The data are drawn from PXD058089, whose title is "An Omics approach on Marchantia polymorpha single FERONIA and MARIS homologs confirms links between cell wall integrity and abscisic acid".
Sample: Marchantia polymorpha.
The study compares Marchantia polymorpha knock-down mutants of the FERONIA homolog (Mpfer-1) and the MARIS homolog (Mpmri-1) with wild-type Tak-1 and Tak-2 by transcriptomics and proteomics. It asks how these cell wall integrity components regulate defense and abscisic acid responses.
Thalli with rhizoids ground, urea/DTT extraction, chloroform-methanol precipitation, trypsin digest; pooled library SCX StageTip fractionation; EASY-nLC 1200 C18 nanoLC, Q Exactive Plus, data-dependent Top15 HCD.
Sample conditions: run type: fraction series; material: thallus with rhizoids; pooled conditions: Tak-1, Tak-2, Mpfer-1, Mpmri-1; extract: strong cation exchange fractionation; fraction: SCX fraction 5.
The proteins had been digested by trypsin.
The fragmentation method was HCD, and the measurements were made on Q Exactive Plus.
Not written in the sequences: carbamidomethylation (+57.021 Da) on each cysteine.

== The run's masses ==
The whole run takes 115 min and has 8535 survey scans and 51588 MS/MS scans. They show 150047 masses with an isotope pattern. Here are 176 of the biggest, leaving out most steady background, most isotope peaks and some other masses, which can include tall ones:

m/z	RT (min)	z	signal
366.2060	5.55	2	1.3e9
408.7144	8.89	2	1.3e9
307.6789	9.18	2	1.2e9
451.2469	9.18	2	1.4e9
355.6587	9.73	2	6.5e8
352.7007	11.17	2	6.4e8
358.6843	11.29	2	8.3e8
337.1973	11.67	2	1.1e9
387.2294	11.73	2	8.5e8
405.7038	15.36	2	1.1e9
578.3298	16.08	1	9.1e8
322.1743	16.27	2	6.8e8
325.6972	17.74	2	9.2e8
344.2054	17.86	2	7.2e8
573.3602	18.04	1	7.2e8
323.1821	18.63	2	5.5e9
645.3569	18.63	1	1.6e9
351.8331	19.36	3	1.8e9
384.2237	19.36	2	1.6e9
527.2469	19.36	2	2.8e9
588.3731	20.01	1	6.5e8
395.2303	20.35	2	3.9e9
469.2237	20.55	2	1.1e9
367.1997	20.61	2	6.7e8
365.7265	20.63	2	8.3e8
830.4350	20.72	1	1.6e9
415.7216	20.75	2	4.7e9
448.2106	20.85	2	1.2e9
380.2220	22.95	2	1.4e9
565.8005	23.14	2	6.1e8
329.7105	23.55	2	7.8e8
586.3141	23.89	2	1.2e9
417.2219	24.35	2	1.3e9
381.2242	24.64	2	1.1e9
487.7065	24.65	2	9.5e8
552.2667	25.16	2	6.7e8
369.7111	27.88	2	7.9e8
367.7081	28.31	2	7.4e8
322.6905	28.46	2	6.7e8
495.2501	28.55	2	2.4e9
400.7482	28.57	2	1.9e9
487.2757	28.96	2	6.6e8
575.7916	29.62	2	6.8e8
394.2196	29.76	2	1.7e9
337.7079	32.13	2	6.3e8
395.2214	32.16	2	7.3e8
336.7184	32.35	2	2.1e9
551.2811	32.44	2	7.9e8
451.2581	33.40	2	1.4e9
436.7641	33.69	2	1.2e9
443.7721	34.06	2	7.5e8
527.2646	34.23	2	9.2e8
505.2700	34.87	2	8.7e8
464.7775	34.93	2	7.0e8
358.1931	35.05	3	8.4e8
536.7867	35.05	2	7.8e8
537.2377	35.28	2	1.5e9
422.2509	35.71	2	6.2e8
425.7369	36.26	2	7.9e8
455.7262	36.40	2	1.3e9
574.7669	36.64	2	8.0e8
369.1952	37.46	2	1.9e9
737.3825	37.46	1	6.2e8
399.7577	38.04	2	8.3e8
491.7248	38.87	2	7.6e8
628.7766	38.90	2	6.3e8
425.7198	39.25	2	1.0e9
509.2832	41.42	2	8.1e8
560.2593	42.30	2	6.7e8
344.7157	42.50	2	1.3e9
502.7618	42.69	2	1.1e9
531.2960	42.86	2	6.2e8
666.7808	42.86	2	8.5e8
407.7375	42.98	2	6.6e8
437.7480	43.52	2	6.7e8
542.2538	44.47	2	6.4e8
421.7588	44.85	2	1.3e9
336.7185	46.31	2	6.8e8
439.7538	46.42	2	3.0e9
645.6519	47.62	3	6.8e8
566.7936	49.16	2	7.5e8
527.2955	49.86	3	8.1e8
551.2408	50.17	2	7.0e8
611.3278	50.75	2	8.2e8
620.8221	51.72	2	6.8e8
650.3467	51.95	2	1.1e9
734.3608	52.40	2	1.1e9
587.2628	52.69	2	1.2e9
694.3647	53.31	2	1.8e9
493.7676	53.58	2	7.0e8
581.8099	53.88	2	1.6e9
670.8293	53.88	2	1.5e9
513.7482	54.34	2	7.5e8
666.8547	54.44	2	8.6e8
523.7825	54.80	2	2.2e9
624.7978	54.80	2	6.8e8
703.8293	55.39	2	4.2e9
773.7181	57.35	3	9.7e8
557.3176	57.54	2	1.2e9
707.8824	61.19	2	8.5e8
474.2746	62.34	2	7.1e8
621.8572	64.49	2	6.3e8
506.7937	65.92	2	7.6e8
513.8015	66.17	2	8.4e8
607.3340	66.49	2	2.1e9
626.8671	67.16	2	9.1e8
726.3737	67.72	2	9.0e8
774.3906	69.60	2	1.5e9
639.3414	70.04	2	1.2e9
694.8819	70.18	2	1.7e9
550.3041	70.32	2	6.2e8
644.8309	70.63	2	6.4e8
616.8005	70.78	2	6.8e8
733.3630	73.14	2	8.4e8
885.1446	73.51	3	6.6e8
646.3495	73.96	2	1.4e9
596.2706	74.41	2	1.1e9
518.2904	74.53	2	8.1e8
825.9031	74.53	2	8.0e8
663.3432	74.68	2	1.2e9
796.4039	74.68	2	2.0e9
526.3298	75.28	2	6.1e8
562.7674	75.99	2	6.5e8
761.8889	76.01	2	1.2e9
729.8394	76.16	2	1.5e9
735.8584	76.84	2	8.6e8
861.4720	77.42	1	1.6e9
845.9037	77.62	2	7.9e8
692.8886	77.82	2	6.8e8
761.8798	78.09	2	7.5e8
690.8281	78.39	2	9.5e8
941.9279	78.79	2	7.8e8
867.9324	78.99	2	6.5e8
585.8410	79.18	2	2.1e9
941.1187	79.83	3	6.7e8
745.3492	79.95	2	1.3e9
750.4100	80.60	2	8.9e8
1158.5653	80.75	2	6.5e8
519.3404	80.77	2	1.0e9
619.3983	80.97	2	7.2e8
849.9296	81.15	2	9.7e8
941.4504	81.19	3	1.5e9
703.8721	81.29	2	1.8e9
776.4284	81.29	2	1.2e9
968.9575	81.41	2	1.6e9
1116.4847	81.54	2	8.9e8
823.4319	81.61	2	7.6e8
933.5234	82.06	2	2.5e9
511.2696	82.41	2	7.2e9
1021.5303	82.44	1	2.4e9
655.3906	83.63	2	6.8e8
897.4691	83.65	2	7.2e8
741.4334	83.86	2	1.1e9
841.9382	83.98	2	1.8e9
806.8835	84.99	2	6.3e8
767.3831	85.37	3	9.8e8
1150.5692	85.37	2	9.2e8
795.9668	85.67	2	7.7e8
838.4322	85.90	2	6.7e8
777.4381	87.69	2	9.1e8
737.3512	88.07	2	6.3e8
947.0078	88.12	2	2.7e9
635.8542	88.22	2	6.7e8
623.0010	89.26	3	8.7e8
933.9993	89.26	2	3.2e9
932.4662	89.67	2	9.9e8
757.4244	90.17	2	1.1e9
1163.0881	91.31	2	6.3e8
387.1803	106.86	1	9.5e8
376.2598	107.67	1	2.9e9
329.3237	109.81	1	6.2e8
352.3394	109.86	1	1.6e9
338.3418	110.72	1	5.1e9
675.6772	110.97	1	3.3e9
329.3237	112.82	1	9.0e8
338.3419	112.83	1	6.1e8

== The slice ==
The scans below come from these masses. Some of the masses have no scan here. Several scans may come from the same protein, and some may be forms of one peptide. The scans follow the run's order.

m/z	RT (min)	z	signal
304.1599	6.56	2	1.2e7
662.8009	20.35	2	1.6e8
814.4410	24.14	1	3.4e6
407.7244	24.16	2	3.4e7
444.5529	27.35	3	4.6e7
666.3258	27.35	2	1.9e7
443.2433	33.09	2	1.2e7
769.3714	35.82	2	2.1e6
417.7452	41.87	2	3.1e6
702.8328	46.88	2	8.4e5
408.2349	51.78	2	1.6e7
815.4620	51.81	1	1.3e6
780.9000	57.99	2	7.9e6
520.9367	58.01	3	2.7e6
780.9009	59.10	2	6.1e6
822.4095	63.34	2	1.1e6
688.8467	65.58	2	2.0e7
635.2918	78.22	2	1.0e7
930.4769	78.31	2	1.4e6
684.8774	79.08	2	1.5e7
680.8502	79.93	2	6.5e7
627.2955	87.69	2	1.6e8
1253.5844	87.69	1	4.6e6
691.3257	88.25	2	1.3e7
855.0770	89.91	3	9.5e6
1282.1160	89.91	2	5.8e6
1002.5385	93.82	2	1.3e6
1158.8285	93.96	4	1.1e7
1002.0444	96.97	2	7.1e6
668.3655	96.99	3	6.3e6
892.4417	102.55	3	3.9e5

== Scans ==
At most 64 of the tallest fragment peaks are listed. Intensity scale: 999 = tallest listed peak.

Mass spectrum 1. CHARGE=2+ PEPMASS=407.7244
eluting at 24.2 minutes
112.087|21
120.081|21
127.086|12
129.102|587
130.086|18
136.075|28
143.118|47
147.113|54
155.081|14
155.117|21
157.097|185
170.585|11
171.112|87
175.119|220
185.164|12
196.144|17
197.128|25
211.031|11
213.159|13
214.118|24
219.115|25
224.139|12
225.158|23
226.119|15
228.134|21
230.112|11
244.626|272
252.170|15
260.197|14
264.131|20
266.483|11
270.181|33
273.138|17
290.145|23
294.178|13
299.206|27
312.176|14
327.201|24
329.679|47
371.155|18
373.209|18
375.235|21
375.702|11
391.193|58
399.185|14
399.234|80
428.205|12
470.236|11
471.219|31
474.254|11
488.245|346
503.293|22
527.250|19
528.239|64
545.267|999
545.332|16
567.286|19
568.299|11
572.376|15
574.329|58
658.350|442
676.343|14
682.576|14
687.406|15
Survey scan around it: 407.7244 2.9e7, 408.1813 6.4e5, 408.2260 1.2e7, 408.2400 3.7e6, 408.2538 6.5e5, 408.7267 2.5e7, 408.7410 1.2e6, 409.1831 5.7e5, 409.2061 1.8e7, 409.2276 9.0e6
Fragment ions: 545.27 y5, 129.10 a2, 658.35 y6, 488.25 y4, 244.63 y4++, 175.12 y1, 157.10 b2, 171.11 internal-IG, 528.24 y5-NH3, 391.19 y3, 329.68 y6++, 143.12 internal-IG-CO, 270.18 b3, 471.22 y4-NH3, 299.21 a4, 327.20 b4, 290.15 y2, 112.09 immonium R-NH3, 264.13 y5-H2O++, 371.16 internal-GPTD, 273.14 y5++, 252.17 b3-H2O, 155.08 internal-GP, 213.16 internal-VI, 185.16 internal-VI-CO, 127.09 internal-GP-CO, 470.24 y4-H2O
Match: GVIGPTDR, probability 0.99
Source protein: threonine synthase (AXG93_4031s1270, A0A176WG16)

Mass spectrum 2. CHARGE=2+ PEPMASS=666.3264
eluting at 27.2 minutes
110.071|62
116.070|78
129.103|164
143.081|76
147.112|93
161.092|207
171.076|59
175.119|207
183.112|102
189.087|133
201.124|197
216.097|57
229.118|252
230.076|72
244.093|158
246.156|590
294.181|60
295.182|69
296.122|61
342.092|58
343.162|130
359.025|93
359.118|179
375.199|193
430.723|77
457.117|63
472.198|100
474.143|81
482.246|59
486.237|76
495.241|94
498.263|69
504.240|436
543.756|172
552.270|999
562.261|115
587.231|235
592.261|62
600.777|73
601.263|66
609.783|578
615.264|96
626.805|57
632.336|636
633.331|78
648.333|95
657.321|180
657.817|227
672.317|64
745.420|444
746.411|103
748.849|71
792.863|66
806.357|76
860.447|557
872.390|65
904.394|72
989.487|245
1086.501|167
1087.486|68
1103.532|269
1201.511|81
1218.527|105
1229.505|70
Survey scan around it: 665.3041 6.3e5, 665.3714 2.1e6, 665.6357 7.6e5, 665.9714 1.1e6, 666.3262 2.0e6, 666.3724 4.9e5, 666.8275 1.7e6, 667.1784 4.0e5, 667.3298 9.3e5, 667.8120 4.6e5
Fragment ions: 552.27 y9++, 632.34 y5, 246.16 y2, 609.78 y10++, 860.45 y7, 745.42 y6, 504.24 y4, 1103.53 y9, 229.12 b2, 989.49 y8, 587.23 b5, 657.82 p-NH3++, 175.12 y1, 201.12 a2, 375.20 y3, 657.32 p-H2O++, 359.12 internal-DNE, 543.76 b9++, 1086.50 b9, 244.09 internal-NE, 343.16 b3, 472.20 b4, 430.72 y7++, 600.78 y10-H2O++, 230.08 internal-DN, 216.10 internal-NE-CO
Match: LDNEDIKEEAR, probability 0.99
Source protein: threonine synthase (AXG93_4031s1270, A0A176WG16)

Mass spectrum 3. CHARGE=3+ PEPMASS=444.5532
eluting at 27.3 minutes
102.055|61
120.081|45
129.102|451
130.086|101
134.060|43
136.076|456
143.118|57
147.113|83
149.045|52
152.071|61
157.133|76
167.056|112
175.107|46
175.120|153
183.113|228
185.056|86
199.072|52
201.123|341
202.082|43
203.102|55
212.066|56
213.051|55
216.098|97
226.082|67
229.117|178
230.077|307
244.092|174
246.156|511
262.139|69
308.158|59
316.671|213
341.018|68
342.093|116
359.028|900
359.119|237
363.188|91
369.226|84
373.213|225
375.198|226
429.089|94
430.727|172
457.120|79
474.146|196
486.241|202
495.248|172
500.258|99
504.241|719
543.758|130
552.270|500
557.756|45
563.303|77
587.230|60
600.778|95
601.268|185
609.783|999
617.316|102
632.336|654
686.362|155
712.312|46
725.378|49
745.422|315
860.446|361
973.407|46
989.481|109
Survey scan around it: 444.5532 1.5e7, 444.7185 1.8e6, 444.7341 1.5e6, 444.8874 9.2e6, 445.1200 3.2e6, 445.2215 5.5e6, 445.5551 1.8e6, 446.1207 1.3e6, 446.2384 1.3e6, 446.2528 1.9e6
Same neutral mass as scan 2, in a different charge state and at about the same time. The peaks in common include scan 2's y4, y5, y6, y7, y7++, y8, y9++ and y10++.
Fragment ions: 609.78 y10++, 504.24 y4, 632.34 y5, 246.16 y2, 552.27 y9++, 860.45 y7, 201.12 a2, 745.42 y6, 230.08 internal-DN, 359.12 internal-DNE, 375.20 y3, 373.21 y6++, 316.67 y5++, 486.24 y8-H2O++, 474.15 internal-DNED, 601.27 y10-NH3++, 229.12 b2, 244.09 internal-NE, 495.25 y8++, 430.73 y7++, 175.12 y1, 989.48 y8, 216.10 internal-NE-CO, 600.78 y10-H2O++, 226.08 internal-NE-H2O, 102.06 immonium E, 587.23 b5, 308.16 y5-NH3++, 202.08 internal-DN-CO
Match: LDNEDIKEEAR, probability 0.99
Source protein: threonine synthase (AXG93_4031s1270, A0A176WG16)

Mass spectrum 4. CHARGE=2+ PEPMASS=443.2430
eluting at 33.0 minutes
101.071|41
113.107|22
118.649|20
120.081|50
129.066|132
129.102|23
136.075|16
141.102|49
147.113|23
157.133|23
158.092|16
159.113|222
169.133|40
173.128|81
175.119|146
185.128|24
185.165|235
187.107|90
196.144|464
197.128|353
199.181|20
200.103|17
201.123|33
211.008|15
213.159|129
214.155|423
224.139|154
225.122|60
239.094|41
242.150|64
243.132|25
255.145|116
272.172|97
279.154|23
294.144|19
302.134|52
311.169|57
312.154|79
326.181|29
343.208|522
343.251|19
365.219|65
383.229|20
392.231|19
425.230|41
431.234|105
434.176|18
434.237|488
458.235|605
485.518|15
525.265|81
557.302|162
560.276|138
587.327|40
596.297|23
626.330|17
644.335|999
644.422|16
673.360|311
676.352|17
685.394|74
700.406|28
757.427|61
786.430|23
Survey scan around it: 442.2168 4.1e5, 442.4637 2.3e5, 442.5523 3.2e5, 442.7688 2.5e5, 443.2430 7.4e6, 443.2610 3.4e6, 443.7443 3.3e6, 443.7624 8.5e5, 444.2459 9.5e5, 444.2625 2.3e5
Fragment ions: 644.34 y6, 458.24 y4, 343.21 y3, 434.24 p-H2O++, 214.16 a2, 159.11 internal-SV-CO, 557.30 y5, 224.14 b2-H2O, 175.12 y1, 255.15 y2-NH3, 272.17 y2, 187.11 internal-SV, 525.27 b5-H2O, 173.13 internal-IS-CO, 312.15 b3-NH3, 242.15 b2, 225.12 b2-NH3, 311.17 b3-H2O, 302.13 internal-SVD, 101.07 a1, 201.12 internal-IS, 326.18 y3-NH3, 596.30 b6-H2O, 279.15 y5++, 626.33 y6-H2O, 158.09 y1-NH3
Match: QISVDAPR, probability 0.99
Source protein: Rab-GAP TBC domain-containing protein (Mp_7g15660, A0AAF6C018)

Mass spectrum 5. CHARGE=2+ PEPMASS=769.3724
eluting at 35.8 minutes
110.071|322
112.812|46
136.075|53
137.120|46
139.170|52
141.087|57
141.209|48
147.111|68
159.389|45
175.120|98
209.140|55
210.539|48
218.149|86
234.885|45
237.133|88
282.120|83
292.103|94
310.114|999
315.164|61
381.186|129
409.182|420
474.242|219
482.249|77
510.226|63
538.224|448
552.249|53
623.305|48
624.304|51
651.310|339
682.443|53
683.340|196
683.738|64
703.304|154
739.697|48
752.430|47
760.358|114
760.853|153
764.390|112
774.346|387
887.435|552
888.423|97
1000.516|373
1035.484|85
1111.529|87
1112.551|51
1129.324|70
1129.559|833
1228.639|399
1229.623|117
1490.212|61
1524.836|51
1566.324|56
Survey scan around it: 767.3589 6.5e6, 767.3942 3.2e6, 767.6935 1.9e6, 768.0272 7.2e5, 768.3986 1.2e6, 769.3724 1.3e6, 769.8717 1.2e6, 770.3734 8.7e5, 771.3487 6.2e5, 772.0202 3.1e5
Fragment ions: no assignments
Match: unknown

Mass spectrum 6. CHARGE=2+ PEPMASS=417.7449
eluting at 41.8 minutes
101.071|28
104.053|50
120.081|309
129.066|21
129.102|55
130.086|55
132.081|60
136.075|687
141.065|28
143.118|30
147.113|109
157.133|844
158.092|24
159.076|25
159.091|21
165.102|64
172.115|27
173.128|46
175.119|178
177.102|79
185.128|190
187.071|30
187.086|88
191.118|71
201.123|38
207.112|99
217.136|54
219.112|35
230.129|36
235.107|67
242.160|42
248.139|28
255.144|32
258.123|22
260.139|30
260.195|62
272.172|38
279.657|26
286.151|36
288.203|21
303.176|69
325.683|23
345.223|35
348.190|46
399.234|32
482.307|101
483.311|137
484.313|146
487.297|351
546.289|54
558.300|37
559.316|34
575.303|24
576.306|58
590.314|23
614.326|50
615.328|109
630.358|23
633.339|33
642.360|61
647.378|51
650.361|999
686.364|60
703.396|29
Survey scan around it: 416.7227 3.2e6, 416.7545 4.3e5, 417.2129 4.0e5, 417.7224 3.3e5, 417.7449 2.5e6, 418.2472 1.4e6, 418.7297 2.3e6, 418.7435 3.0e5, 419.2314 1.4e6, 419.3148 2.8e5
Fragment ions: 650.36 y5, 157.13 a2, 136.08 immonium Y, 487.30 y4, 185.13 b2, 175.12 y1, 207.11 internal-YA-CO, 303.18 y2, 235.11 internal-YA, 642.36 b6-H2O, 348.19 b3, 286.15 y2-NH3, 633.34 y5-NH3, 399.23 y3-NH3, 101.07 immonium Q, 158.09 y1-NH3, 325.68 y5++
Match: AIYALQR, probability 0.30
Source protein: threonine synthase (AXG93_4031s1270, A0A176WG16), if the peptide is right

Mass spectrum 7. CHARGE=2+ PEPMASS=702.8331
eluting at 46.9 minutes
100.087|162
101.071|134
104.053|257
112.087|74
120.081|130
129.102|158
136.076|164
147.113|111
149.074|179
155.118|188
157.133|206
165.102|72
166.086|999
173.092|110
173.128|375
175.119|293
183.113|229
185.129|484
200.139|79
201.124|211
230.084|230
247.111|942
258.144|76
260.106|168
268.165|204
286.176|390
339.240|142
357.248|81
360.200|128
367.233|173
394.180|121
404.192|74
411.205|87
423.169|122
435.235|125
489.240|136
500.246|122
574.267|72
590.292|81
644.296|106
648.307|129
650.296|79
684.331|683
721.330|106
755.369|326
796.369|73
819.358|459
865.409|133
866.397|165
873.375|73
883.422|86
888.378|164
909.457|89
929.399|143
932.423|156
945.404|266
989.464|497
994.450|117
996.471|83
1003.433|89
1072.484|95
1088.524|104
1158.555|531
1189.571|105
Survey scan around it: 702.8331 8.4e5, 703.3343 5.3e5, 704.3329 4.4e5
Fragment ions: 247.11 b2, 684.33 y7, 1158.56 y11, 755.37 y8, 104.05 immonium M, 183.11 b2-CH4SO, 866.40 y9-NH3, 101.07 immonium Q, 865.41 y9-H2O, 120.08 immonium F, 435.24 internal-PSHL, 500.25 y5, 423.17 internal-M[+15.9949]FQ, 394.18 b3, 994.45 y10-NH3, 644.30 y12-H2O++, 721.33 b6, 883.42 y9, 650.30 b5, 404.19 internal-FQQ
Match: VM[+15.9949]FQQAPSHLSSG, probability 0.99
Source protein: Rab-GAP TBC domain-containing protein (Mp_7g15660, A0AAF6C018)

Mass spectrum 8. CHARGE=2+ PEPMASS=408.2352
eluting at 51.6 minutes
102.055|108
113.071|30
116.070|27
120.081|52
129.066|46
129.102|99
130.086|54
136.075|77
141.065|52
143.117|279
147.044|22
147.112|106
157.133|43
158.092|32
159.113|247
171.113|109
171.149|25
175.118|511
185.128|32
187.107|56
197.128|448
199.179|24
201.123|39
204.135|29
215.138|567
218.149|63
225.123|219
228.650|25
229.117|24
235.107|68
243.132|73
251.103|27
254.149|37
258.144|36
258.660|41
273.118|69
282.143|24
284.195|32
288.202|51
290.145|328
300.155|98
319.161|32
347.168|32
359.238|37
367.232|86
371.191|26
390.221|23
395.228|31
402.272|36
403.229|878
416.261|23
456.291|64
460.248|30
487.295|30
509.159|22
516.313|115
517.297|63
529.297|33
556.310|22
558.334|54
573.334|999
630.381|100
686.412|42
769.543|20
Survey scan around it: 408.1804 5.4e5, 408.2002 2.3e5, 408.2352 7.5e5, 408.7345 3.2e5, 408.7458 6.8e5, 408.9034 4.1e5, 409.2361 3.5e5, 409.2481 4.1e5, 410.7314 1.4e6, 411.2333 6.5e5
Fragment ions: 573.33 y5, 403.23 y3, 215.14 a2, 175.12 y1, 290.15 y2, 143.12 internal-LG-CO, 225.12 b2-H2O, 516.31 y4, 171.11 internal-LG, 102.06 a1, 300.16 b3, 243.13 b2, 273.12 y2-NH3, 686.41 y6, 258.66 y4++, 201.12 internal-ID-CO, 158.09 y1-NH3, 284.20 internal-LGL, 395.23 b4-H2O, 229.12 internal-ID, 282.14 b3-H2O, 556.31 y5-NH3
Match: ELGLIDR, probability 0.99
Source protein: threonine synthase (AXG93_4031s1270, A0A176WG16)

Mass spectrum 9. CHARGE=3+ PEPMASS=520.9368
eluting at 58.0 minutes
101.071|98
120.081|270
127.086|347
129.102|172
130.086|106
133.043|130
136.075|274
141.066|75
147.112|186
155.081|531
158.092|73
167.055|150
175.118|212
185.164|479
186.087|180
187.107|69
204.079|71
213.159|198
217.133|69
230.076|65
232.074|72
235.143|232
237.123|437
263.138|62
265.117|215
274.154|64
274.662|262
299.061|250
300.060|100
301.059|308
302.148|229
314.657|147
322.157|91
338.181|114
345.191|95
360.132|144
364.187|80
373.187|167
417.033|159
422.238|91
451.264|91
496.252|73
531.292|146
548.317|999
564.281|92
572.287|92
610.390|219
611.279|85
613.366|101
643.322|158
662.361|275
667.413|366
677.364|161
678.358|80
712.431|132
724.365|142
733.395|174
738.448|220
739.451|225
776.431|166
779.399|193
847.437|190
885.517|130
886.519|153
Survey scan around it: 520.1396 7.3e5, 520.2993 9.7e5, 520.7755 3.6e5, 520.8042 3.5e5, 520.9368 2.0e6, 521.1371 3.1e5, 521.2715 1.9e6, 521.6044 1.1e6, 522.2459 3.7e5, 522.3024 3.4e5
Fragment ions: 548.32 y4, 185.16 a2, 662.36 y5, 136.08 immonium Y, 274.66 y4++, 175.12 y1, 213.16 b2, 847.44 y7, 733.40 y6, 373.19 b3, 643.32 b6, 531.29 y4-NH3, 360.13 internal-CAQ, 724.37 y13++, 133.04 immonium C(cam), 338.18 y2, 101.07 immonium Q, 345.19 a3, 572.29 b5, 451.26 y3, 158.09 y1-NH3
Match: LVCAQAANANPLYR, probability 0.99
Source protein: threonine synthase (AXG93_4031s1270, A0A176WG16)

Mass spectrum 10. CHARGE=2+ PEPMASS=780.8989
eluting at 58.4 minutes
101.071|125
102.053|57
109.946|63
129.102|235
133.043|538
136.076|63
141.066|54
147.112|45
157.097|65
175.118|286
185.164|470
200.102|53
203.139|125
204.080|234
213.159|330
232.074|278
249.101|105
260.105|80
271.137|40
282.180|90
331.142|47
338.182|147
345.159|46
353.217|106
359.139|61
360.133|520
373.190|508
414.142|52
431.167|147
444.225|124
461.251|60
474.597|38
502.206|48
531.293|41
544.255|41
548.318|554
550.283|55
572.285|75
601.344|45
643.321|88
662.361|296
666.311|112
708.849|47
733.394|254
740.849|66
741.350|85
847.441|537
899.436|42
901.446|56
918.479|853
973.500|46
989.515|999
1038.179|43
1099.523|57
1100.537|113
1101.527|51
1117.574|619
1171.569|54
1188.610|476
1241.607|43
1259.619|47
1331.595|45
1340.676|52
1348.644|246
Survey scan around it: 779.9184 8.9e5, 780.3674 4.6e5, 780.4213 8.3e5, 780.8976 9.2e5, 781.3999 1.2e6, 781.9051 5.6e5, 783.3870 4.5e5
The same neutral mass as scan 9, at another charge and at about the same time. Recurring here: that scan's b5, b6, y1, y2, y4, y5, y6 and y7.
Fragment ions: 989.52 y9, 918.48 y8, 1117.57 y10, 548.32 y4, 133.04 immonium C(cam), 847.44 y7, 360.13 internal-CAQ, 373.19 b3, 1188.61 y11, 185.16 a2, 213.16 b2, 662.36 y5, 175.12 y1, 232.07 internal-CA, 733.39 y6, 1348.64 y12, 204.08 internal-CA-CO, 338.18 y2, 431.17 internal-CAQA, 101.07 immonium Q, 444.23 b4, 1100.54 y10-NH3, 666.31 y12-NH3++, 643.32 b6, 260.11 internal-VC, 572.29 b5, 136.08 immonium Y, 901.45 y8-NH3, 200.10 internal-AQ, 331.14 internal-VCA, 899.44 b9, 531.29 y4-NH3, 271.14 internal-AQA
Match: LVCAQAANANPLYR, probability 0.99
Source protein: threonine synthase (AXG93_4031s1270, A0A176WG16)

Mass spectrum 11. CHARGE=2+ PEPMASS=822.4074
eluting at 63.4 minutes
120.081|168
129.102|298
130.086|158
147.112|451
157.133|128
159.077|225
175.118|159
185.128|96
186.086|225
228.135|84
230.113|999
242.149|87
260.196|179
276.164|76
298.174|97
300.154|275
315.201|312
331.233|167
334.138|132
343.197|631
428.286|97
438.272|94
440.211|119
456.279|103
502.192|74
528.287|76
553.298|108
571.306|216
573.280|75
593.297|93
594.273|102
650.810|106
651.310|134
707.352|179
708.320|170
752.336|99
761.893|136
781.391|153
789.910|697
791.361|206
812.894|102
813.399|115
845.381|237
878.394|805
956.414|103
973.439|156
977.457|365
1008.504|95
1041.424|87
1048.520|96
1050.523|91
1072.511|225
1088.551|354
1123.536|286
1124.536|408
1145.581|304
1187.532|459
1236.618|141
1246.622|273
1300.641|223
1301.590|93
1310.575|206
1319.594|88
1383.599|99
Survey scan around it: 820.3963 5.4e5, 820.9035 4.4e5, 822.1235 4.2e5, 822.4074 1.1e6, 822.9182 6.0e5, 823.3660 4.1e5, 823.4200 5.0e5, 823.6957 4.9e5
Fragment ions: 230.11 b3, 789.91 p-CH4SO++, 343.20 b4, 1187.53 y10, 147.11 y1, 1124.54 y10-CH4SO M+1, 315.20 a4, 129.10 y1-H2O, 1123.54 y10-CH4SO, 300.15 internal-DAL, 845.38 y7, 1072.51 y9, 159.08 b2, 571.31 b6, 707.35 y12++, 260.20 y2, 708.32 y6, 331.23 y3, 130.09 y1-NH3, 973.44 y8, 1236.62 y11-CH4SO, 651.31 y11++ M+1, 157.13 internal-AL-CO, 813.40 p-NH3++, 553.30 b6-H2O, 650.81 y11++, 456.28 b5, 956.41 y8-NH3, 594.27 y10++, 812.89 p-H2O++, 1383.60 b13, 428.29 a5, 185.13 internal-AL, 1008.50 y9-CH4SO, 438.27 b5-H2O, 593.30 y5, 1050.52 b10, 242.15 internal-GAL, 228.14 internal-VQ
Match: TGALLDVQHDM[+15.9949]DALK as its M+1 isotope, probability 0.99
Source protein: threonine synthase (AXG93_4031s1270, A0A176WG16)

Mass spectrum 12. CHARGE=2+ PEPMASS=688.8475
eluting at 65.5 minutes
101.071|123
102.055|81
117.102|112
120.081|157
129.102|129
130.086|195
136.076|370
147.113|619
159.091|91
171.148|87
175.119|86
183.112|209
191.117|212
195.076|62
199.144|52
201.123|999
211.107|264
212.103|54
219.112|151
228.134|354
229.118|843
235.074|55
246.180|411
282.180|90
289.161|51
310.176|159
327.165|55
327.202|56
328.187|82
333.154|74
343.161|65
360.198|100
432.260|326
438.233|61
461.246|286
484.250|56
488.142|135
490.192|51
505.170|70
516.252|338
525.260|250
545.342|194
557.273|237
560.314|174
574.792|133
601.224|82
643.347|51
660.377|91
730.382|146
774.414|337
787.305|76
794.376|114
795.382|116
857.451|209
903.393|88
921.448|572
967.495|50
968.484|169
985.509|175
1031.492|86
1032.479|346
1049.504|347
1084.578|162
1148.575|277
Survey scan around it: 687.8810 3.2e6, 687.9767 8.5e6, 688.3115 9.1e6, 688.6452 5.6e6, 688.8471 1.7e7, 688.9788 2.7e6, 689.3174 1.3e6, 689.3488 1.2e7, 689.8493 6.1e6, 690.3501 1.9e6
Fragment ions: 201.12 a2, 229.12 b2, 147.11 y1, 921.45 y7, 246.18 y2, 228.13 internal-VQ, 1049.50 y8, 1032.48 y8-NH3, 516.25 y8-H2O++, 774.41 y6, 432.26 y3, 1148.58 y9, 211.11 b2-H2O, 525.26 y8++, 857.45 y7-CH4SO, 130.09 y1-NH3, 545.34 y4, 985.51 y8-CH4SO, 1084.58 y9-CH4SO, 310.18 b3-H2O, 574.79 y9++, 129.10 y1-H2O, 101.07 immonium Q, 159.09 immonium W, 660.38 y5, 171.15 internal-VV-CO, 1031.49 y8-H2O, 328.19 b3, 102.06 a1, 505.17 internal-QM[+15.9949]ND, 343.16 internal-NDL, 438.23 b4-H2O, 327.20 internal-VVQ, 199.14 internal-VV, 643.35 y5-NH3, 490.19 internal-M[+15.9949]NDL
Match: EVVQM[+15.9949]NDLWVK, probability 0.99
Source protein: threonine synthase (AXG93_4031s1270, A0A176WG16)
Looks chimeric with: AFNPTQSEETYSM[+15.9949]VTANR (3+, m/z 687.98): 175.12 y1, 219.11 b2, 289.16 y2, 333.15 b3, 360.20 y3, 461.25 y4, 560.31 y5, 794.38 y7

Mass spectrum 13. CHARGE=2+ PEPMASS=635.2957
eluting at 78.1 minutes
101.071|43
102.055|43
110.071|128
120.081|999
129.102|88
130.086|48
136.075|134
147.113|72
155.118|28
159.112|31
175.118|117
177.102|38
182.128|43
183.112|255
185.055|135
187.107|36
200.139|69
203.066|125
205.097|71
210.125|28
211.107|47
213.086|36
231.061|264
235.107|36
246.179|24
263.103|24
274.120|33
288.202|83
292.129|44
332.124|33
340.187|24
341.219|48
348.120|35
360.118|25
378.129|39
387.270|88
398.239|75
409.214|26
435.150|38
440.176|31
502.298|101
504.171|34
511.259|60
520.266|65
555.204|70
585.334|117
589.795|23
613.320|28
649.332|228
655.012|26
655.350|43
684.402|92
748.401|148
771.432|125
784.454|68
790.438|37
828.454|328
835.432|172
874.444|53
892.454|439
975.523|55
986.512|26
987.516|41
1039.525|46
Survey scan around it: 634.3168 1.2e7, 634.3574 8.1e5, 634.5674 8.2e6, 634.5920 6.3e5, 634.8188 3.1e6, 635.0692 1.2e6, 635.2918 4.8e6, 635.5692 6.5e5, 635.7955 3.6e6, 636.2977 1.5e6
Fragment ions: 120.08 immonium F, 892.45 y8, 828.45 y8-CH4SO, 231.06 b2, 649.33 y5, 835.43 y7, 748.40 y6, 771.43 y7-CH4SO, 203.07 a2, 175.12 y1, 585.33 y5-CH4SO, 502.30 y4, 684.40 y6-CH4SO, 387.27 y3, 288.20 y2, 205.10 internal-FG, 520.27 y9++, 511.26 y9-H2O++, 975.52 y9-CH4SO, 874.44 y8-H2O, 1039.53 y9, 292.13 internal-FGS, 378.13 b3, 177.10 internal-FG-CO, 435.15 b4, 187.11 internal-SV, 235.11 internal-DF-CO, 504.17 b5-H2O, 274.12 internal-FGS-H2O, 159.11 internal-SV-CO, 409.21 y7-H2O++, 360.12 b3-H2O, 263.10 internal-DF
Match: DDFGSVM[+15.9949]DVLR, probability 0.99
Source protein: threonine synthase (AXG93_4031s1270, A0A176WG16)

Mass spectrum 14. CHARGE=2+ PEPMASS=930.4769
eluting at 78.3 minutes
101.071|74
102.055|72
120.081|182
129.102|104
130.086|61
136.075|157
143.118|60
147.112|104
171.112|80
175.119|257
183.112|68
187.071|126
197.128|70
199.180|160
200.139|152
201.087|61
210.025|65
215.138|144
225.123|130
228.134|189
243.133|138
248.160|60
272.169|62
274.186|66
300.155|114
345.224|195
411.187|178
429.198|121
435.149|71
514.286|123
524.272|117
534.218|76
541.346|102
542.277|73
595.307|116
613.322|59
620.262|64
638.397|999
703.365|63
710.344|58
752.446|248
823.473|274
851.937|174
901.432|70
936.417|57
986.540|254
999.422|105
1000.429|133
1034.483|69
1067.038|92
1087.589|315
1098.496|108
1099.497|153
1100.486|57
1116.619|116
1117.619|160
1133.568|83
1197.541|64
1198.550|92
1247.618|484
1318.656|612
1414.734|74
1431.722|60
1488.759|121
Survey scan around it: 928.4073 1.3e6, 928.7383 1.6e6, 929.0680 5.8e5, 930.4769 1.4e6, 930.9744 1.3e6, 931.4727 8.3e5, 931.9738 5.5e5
Fragment ions: 638.40 y6, 1318.66 y12, 1247.62 y11, 1087.59 y10, 823.47 y8, 175.12 y1, 986.54 y9, 752.45 y7, 345.22 y3, 411.19 b4-H2O, 136.08 immonium Y, 215.14 a2, 243.13 b2, 225.12 b2-H2O, 187.07 internal-EG, 514.29 a5, 1488.76 y14, 429.20 b4, 524.27 b5-H2O, 595.31 b6-H2O, 300.16 internal-LEG, 541.35 y5, 171.11 internal-GL, 542.28 b5, 102.06 a1, 197.13 internal-PV, 274.19 y2, 143.12 internal-GL-CO, 613.32 b6
Match: ELEGLACTYANPPVAVR, probability 0.90
Source protein: threonine synthase (AXG93_4031s1270, A0A176WG16)

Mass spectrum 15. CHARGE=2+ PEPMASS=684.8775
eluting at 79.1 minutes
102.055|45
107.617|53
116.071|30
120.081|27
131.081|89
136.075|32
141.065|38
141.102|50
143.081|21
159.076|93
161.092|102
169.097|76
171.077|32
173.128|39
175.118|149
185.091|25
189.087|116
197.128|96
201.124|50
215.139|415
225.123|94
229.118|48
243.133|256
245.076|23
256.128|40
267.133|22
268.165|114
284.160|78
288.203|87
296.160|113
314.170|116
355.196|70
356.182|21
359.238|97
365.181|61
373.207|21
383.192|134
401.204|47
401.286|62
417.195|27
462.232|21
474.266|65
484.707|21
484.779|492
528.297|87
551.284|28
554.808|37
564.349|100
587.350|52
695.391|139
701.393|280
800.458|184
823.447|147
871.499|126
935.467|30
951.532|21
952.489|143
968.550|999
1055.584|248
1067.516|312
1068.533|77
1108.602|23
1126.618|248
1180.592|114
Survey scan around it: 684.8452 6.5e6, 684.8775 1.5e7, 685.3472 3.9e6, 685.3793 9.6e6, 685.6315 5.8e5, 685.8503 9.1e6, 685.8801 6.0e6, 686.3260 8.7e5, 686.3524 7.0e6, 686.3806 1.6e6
Fragment ions: 968.55 y9, 484.78 y9++, 215.14 a2, 701.39 y6, 243.13 b2, 1126.62 y11, 1055.58 y10, 800.46 y7, 175.12 y1, 383.19 b4-H2O, 871.50 y8, 314.17 b3, 268.17 internal-PAV, 296.16 b3-H2O, 359.24 y3, 225.12 b2-H2O, 159.08 internal-AS, 131.08 internal-AS-CO, 528.30 y10++, 288.20 y2, 169.10 internal-PA, 355.20 internal-SPAV, 474.27 y4, 587.35 y5, 201.12 internal-LD-CO, 141.10 internal-PA-CO, 229.12 internal-LD, 401.20 b4, 102.06 a1, 256.13 internal-ASP, 141.07 internal-AS-H2O, 554.81 y11-H2O++, 551.28 b6-H2O, 185.09 internal-SP, 1108.60 y11-H2O, 951.53 y9-NH3, 373.21 a4
Match: ELASPAVNLDALR, probability 0.99
Source protein: Rab-GAP TBC domain-containing protein (Mp_7g15660, A0AAF6C018)

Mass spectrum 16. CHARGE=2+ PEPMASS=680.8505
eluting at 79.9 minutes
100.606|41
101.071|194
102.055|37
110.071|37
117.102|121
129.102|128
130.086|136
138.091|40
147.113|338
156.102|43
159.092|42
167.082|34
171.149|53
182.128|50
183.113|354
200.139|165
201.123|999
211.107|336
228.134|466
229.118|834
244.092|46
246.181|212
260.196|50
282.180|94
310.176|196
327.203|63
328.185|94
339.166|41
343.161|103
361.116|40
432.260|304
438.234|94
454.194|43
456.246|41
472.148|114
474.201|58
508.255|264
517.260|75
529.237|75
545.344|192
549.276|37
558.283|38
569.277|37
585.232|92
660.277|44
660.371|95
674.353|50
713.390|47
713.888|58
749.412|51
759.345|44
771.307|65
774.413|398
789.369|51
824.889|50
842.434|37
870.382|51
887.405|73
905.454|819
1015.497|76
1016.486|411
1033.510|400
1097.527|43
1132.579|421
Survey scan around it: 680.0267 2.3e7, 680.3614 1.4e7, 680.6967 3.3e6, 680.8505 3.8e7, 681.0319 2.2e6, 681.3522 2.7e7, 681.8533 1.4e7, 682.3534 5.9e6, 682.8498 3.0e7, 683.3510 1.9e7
Compared with scan 12, this peptide measures about 15.99 Da lighter. Shared peaks include that scan's b2, b3, y1, y2, y3, y4, y5 and y6. Moved by the same mass, divided by the ion's charge: scan 12's y7 to 905.45, y8 to 1033.51, y8++ to 517.26, y9 to 1132.58.
Fragment ions: 201.12 a2, 229.12 b2, 905.45 y7, 228.13 internal-VQ, 1132.58 y9, 1016.49 y8-NH3, 1033.51 y8, 774.41 y6, 147.11 y1, 211.11 b2-H2O, 432.26 y3, 508.26 y8-H2O++, 246.18 y2, 310.18 b3-H2O, 101.07 immonium Q, 545.34 y4, 200.14 internal-VQ-CO, 130.09 y1-NH3, 129.10 y1-H2O, 343.16 internal-NDL, 660.37 y5, 328.19 b3, 438.23 b4-H2O, 1015.50 y8-H2O, 529.24 internal-NDLW, 517.26 y8++, 327.20 internal-VVQ, 474.20 internal-MNDL, 159.09 immonium W, 456.25 b4, 361.12 internal-MND, 558.28 y9-NH3++, 569.28 b5-H2O, 102.06 a1
Match: EVVQMNDLWVK, probability 0.99
Source protein: threonine synthase (AXG93_4031s1270, A0A176WG16)

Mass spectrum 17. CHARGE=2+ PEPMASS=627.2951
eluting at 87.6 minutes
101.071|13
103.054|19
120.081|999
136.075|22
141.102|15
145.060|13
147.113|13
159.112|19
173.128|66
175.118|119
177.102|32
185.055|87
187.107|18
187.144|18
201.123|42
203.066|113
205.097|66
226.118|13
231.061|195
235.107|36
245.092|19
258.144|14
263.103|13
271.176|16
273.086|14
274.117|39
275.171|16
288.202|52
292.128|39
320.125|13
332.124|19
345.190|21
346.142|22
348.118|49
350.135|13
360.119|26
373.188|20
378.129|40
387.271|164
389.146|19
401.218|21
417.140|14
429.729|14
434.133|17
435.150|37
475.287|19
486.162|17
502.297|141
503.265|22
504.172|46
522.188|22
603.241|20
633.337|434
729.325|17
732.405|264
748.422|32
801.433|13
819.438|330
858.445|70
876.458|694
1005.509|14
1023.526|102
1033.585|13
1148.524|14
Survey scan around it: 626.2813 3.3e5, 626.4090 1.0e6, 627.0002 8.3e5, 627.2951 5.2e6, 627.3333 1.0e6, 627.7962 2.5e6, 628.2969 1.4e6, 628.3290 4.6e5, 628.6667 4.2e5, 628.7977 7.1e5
Relative to scan 13, this peptide measures about 16.00 Da lighter. Recurring here: that scan's b2, b3, b4, y1, y2, y3 and y4. Shifted by that mass: scan 13's y5 to 633.34, y6 to 732.41, y7 to 819.44, y8 to 876.46, y9 to 1023.53.
Fragment ions: 120.08 immonium F, 876.46 y8, 633.34 y5, 819.44 y7, 732.41 y6, 231.06 b2, 387.27 y3, 502.30 y4, 175.12 y1, 203.07 a2, 1023.53 y9, 858.45 y8-H2O, 205.10 internal-FG, 288.20 y2, 504.17 b5-H2O, 378.13 b3, 292.13 internal-FGS, 274.12 internal-FGS-H2O, 435.15 b4, 235.11 internal-DF-CO, 177.10 internal-FG-CO, 360.12 b3-H2O, 346.14 internal-VMD, 503.27 y9-H2O++, 401.22 y7-H2O++, 603.24 b6-H2O, 159.11 internal-SV-CO, 187.11 internal-SV, 271.18 y2-NH3, 1005.51 y9-H2O, 417.14 b4-H2O, 429.73 y8-H2O++, 350.14 a3, 263.10 internal-DF, 145.06 internal-GS, 801.43 y7-H2O, 320.13 internal-DFG
Match: DDFGSVMDVLR, probability 0.99
Source protein: threonine synthase (AXG93_4031s1270, A0A176WG16)

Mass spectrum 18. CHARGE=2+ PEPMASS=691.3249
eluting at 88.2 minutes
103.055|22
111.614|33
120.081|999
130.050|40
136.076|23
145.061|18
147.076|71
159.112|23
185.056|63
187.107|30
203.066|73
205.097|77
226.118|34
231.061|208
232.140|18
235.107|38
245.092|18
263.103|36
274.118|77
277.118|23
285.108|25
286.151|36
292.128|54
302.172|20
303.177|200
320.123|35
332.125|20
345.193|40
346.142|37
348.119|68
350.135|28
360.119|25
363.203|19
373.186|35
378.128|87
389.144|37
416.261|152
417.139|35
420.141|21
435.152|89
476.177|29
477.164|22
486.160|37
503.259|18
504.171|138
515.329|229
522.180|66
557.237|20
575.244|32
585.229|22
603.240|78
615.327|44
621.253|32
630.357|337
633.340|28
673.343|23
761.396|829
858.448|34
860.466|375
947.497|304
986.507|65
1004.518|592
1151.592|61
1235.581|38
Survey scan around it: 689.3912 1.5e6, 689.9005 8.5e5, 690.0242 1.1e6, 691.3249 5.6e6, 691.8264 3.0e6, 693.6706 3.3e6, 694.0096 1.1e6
Against scan 17, this peptide measures about 128.06 Da heavier. The peaks in common include scan 17's b2, b3 and b4. Moved by the same mass: scan 17's y1 to 303.18 (y2 here), y2 to 416.26 (y3 here), y3 to 515.33 (y4 here), y4 to 630.36 (y5 here), y5 to 761.40 (y6 here).
Fragment ions: 120.08 immonium F, 761.40 y6, 1004.52 y9, 860.47 y7, 630.36 y5, 947.50 y8, 515.33 y4, 231.06 b2, 303.18 y2, 416.26 y3, 504.17 b5-H2O, 435.15 b4, 378.13 b3, 603.24 b6-H2O, 274.12 internal-FGS-H2O, 205.10 internal-FG, 203.07 a2, 147.08 y1, 522.18 b5, 986.51 y9-H2O, 1151.59 y10, 292.13 internal-FGS, 130.05 y1-NH3, 1235.58 b11, 235.11 internal-DF-CO, 346.14 internal-VMD, 263.10 internal-DF, 286.15 y2-NH3, 417.14 b4-H2O, 320.12 internal-DFG, 621.25 b6, 187.11 internal-SV, 350.14 a3, 360.12 b3-H2O, 159.11 internal-SV-CO, 145.06 internal-GS
Match: DDFGSVMDVLRQ, probability 0.99
Source protein: threonine synthase (AXG93_4031s1270, A0A176WG16)

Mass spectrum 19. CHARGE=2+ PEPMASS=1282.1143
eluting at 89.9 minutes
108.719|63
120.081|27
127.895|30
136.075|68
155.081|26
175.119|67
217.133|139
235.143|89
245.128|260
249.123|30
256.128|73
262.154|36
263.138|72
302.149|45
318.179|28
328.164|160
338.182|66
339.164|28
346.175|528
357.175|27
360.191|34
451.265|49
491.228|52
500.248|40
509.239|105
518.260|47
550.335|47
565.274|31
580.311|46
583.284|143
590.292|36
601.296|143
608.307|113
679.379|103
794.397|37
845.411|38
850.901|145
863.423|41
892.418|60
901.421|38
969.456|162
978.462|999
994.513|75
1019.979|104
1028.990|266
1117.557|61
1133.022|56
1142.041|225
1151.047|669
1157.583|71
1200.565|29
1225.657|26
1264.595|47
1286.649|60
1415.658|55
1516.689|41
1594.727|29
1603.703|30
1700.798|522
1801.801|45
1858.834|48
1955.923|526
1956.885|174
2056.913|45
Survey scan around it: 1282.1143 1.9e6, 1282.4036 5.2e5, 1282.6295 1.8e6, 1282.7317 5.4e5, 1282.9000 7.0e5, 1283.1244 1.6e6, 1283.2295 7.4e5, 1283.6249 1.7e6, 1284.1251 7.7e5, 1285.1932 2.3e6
Fragment ions: 978.46 y17++, 1151.05 y20++, 346.18 internal-PFT, 1955.92 y17, 1700.80 y14, 1028.99 y18++, 245.13 b2-H2O, 1142.04 y20-H2O++, 969.46 y17-H2O++, 328.16 internal-PFT-H2O, 850.90 y14++, 601.30 internal-PFTPGT, 608.31 b5, 1019.98 y18-H2O++, 679.38 y5, 235.14 a2, 994.51 y8, 256.13 internal-TPG, 263.14 b2, 1157.58 y9, 136.08 immonium Y, 175.12 y1, 338.18 y2, 892.42 y15-H2O++, 1286.65 y10, 1415.66 y11, 451.27 y3, 1858.83 y16, 550.34 y4, 580.31 a5, 1516.69 y12, 863.42 b8, 500.25 internal-PFTPG, 845.41 b8-H2O, 901.42 y15++, 794.40 y6, 590.29 b5-H2O, 360.19 b3, 249.12 internal-FT, 1200.57 y21++, 357.18 internal-TPGT, 120.08 immonium F, 155.08 internal-PG
Match: YVPFTPGTPSTEEYSLDEVIYR, probability 0.99
Source protein: threonine synthase (AXG93_4031s1270, A0A176WG16)

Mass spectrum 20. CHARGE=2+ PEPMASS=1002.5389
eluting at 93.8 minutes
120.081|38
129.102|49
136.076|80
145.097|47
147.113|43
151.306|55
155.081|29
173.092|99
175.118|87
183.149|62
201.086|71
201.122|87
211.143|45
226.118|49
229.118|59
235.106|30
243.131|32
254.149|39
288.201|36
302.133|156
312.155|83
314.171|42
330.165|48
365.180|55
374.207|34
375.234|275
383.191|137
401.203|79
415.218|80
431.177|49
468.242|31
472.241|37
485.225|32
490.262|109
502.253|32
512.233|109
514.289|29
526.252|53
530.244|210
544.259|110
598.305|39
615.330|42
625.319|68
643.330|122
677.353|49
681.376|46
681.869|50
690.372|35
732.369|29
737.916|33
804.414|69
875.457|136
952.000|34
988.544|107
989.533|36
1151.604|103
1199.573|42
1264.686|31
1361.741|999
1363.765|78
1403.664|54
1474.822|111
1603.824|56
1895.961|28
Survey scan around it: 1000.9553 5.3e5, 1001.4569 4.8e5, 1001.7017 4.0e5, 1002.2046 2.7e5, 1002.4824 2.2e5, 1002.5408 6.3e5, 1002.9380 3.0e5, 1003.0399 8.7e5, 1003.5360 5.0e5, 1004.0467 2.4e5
Fragment ions: 1361.74 y12, 375.23 y3, 530.24 b5, 302.13 internal-TAE, 383.19 b4-H2O, 875.46 y8, 643.33 b6, 1474.82 y13, 512.23 b5-H2O, 490.26 y4, 988.54 y9, 1151.60 y10, 173.09 internal-TA, 175.12 y1, 201.12 a2, 312.16 b3-H2O, 415.22 internal-TAEL, 136.08 immonium Y, 401.20 b4, 201.09 internal-AE, 804.41 y7, 625.32 b6-H2O, 183.15 internal-LP-CO, 229.12 b2, 330.17 b3, 145.10 internal-TA-CO, 681.38 y12++, 211.14 internal-LP, 615.33 a6, 314.17 internal-AEL, 288.20 y2, 690.37 y6, 374.21 internal-PIY, 737.92 y13++, 243.13 internal-EL, 502.25 a5, 1264.69 y11, 155.08 internal-TA-H2O
Match: EVTAELPIYLANSLN[+0.9840]SLR, probability 0.99
Source protein: threonine synthase (AXG93_4031s1270, A0A176WG16)

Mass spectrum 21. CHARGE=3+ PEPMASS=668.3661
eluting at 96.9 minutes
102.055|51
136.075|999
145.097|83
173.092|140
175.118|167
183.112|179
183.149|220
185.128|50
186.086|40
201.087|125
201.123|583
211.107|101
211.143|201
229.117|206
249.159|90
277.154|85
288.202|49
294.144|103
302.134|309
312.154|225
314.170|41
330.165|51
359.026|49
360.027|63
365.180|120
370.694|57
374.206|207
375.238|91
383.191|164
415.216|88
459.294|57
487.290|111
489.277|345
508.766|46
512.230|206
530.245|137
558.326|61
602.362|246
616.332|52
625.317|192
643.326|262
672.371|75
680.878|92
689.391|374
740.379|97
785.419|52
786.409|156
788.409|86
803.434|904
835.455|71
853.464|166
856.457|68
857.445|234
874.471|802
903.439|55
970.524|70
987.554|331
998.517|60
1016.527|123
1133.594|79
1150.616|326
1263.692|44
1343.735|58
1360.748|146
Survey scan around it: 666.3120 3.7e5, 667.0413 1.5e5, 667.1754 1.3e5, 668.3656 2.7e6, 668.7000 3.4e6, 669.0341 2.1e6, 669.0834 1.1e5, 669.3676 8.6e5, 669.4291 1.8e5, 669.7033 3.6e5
Compared with scan 20, the neutral mass is about 0.99 Da lighter. Recurring here: scan 20's b2, b3, b5, b6, y1, y2 and y3. Moved by the same mass: that scan's y4 to 489.28, y6 to 689.39, y7 to 803.43, y8 to 874.47, y9 to 987.55.
Fragment ions: 136.08 immonium Y, 803.43 y7, 874.47 y8, 201.12 a2, 689.39 y6, 489.28 y4, 987.55 y9, 1150.62 y10, 302.13 internal-TAE, 643.33 b6, 602.36 y5, 857.45 y8-NH3, 312.15 b3-H2O, 183.15 internal-LP-CO, 374.21 internal-PIY, 512.23 b5-H2O, 229.12 b2, 211.14 internal-LP, 625.32 b6-H2O, 175.12 y1, 853.46 b8, 383.19 b4-H2O, 786.41 y7-NH3, 1360.75 y12, 173.09 internal-TA, 530.25 b5, 201.09 internal-AE, 1016.53 b9, 487.29 internal-LPIY, 211.11 b2-H2O, 740.38 b7, 680.88 y12++, 375.24 y3, 249.16 internal-IY-CO, 415.22 internal-TAEL, 277.15 internal-IY, 145.10 internal-TA-CO, 1133.59 y10-NH3, 672.37 y6-NH3, 835.46 b8-H2O, 970.52 y9-NH3, 856.46 y8-H2O, 558.33 internal-PIYLA, 998.52 b9-H2O, 1343.74 y12-NH3, 785.42 y7-H2O, 102.06 a1, 330.17 b3, 185.13 internal-LA, 288.20 y2, 1263.69 y11, 314.17 internal-AEL, 186.09 internal-AN
Match: EVTAELPIYLANSLNSLR, probability 0.99
Source protein: threonine synthase (AXG93_4031s1270, A0A176WG16)

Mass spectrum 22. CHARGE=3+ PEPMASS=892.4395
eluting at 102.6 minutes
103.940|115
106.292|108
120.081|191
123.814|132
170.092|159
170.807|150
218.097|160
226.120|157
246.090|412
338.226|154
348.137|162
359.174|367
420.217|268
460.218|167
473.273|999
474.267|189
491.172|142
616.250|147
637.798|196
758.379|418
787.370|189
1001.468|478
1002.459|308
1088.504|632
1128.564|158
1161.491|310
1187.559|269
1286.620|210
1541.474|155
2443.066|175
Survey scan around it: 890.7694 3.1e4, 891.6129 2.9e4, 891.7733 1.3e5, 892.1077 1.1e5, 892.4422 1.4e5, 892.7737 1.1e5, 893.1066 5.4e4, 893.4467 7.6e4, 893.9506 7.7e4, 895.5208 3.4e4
Fragment ions: no assignments
Match: no confident match

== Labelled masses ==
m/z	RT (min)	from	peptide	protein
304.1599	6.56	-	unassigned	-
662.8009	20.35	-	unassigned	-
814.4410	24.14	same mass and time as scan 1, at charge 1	GVIGPTDR	threonine synthase (A0A176WG16)
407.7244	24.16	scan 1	GVIGPTDR	threonine synthase (A0A176WG16)
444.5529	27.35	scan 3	LDNEDIKEEAR	threonine synthase (A0A176WG16)
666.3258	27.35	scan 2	LDNEDIKEEAR	threonine synthase (A0A176WG16)
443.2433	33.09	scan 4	QISVDAPR	Rab-GAP TBC domain-containing protein (A0AAF6C018)
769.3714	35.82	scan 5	unassigned	-
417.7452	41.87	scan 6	AIYALQR (only a guess)	threonine synthase (A0A176WG16), if the peptide is right
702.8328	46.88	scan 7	VM[+15.9949]FQQAPSHLSSG	Rab-GAP TBC domain-containing protein (A0AAF6C018)
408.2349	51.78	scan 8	ELGLIDR	threonine synthase (A0A176WG16)
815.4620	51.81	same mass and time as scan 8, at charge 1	ELGLIDR	threonine synthase (A0A176WG16)
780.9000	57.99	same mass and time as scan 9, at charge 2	LVCAQAANANPLYR	threonine synthase (A0A176WG16)
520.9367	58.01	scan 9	LVCAQAANANPLYR	threonine synthase (A0A176WG16)
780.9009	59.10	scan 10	LVCAQAANANPLYR	threonine synthase (A0A176WG16)
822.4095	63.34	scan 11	TGALLDVQHDM[+15.9949]DALK as its M+1 isotope	threonine synthase (A0A176WG16)
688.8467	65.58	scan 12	EVVQM[+15.9949]NDLWVK	threonine synthase (A0A176WG16)
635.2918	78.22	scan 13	DDFGSVM[+15.9949]DVLR	threonine synthase (A0A176WG16)
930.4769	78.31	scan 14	ELEGLACTYANPPVAVR	threonine synthase (A0A176WG16)
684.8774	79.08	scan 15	ELASPAVNLDALR	Rab-GAP TBC domain-containing protein (A0AAF6C018)
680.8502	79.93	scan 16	EVVQMNDLWVK	threonine synthase (A0A176WG16)
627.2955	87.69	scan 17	DDFGSVMDVLR	threonine synthase (A0A176WG16)
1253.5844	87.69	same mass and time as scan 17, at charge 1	DDFGSVMDVLR	threonine synthase (A0A176WG16)
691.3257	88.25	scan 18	DDFGSVMDVLRQ	threonine synthase (A0A176WG16)
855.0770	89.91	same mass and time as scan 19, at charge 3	YVPFTPGTPSTEEYSLDEVIYR	threonine synthase (A0A176WG16)
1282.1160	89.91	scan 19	YVPFTPGTPSTEEYSLDEVIYR	threonine synthase (A0A176WG16)
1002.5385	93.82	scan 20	EVTAELPIYLANSLN[+0.9840]SLR	threonine synthase (A0A176WG16)
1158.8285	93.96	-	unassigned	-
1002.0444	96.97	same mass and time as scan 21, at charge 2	EVTAELPIYLANSLNSLR	threonine synthase (A0A176WG16)
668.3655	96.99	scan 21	EVTAELPIYLANSLNSLR	threonine synthase (A0A176WG16)
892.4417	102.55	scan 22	unassigned	-

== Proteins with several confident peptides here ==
- Scans 1, 2, 3, 8, 9, 10, 11, 12, 13, 14, 16, 17, 18, 19, 20 and 21: 11 peptides of threonine synthase (AXG93_4031s1270, A0A176WG16). These scans cover residues 95-105, 120-141, 144-158, 219-229, 327-344, 389-395, 399-412, 496-503 and 526-554 of its 600 residues. Scan 6 may belong here too.
- Scans 4, 7 and 15: 3 peptides of Rab-GAP TBC domain-containing protein (Mp_7g15660, A0AAF6C018). These scans cover residues 145-157, 223-230 and 449-461 of its 461 residues.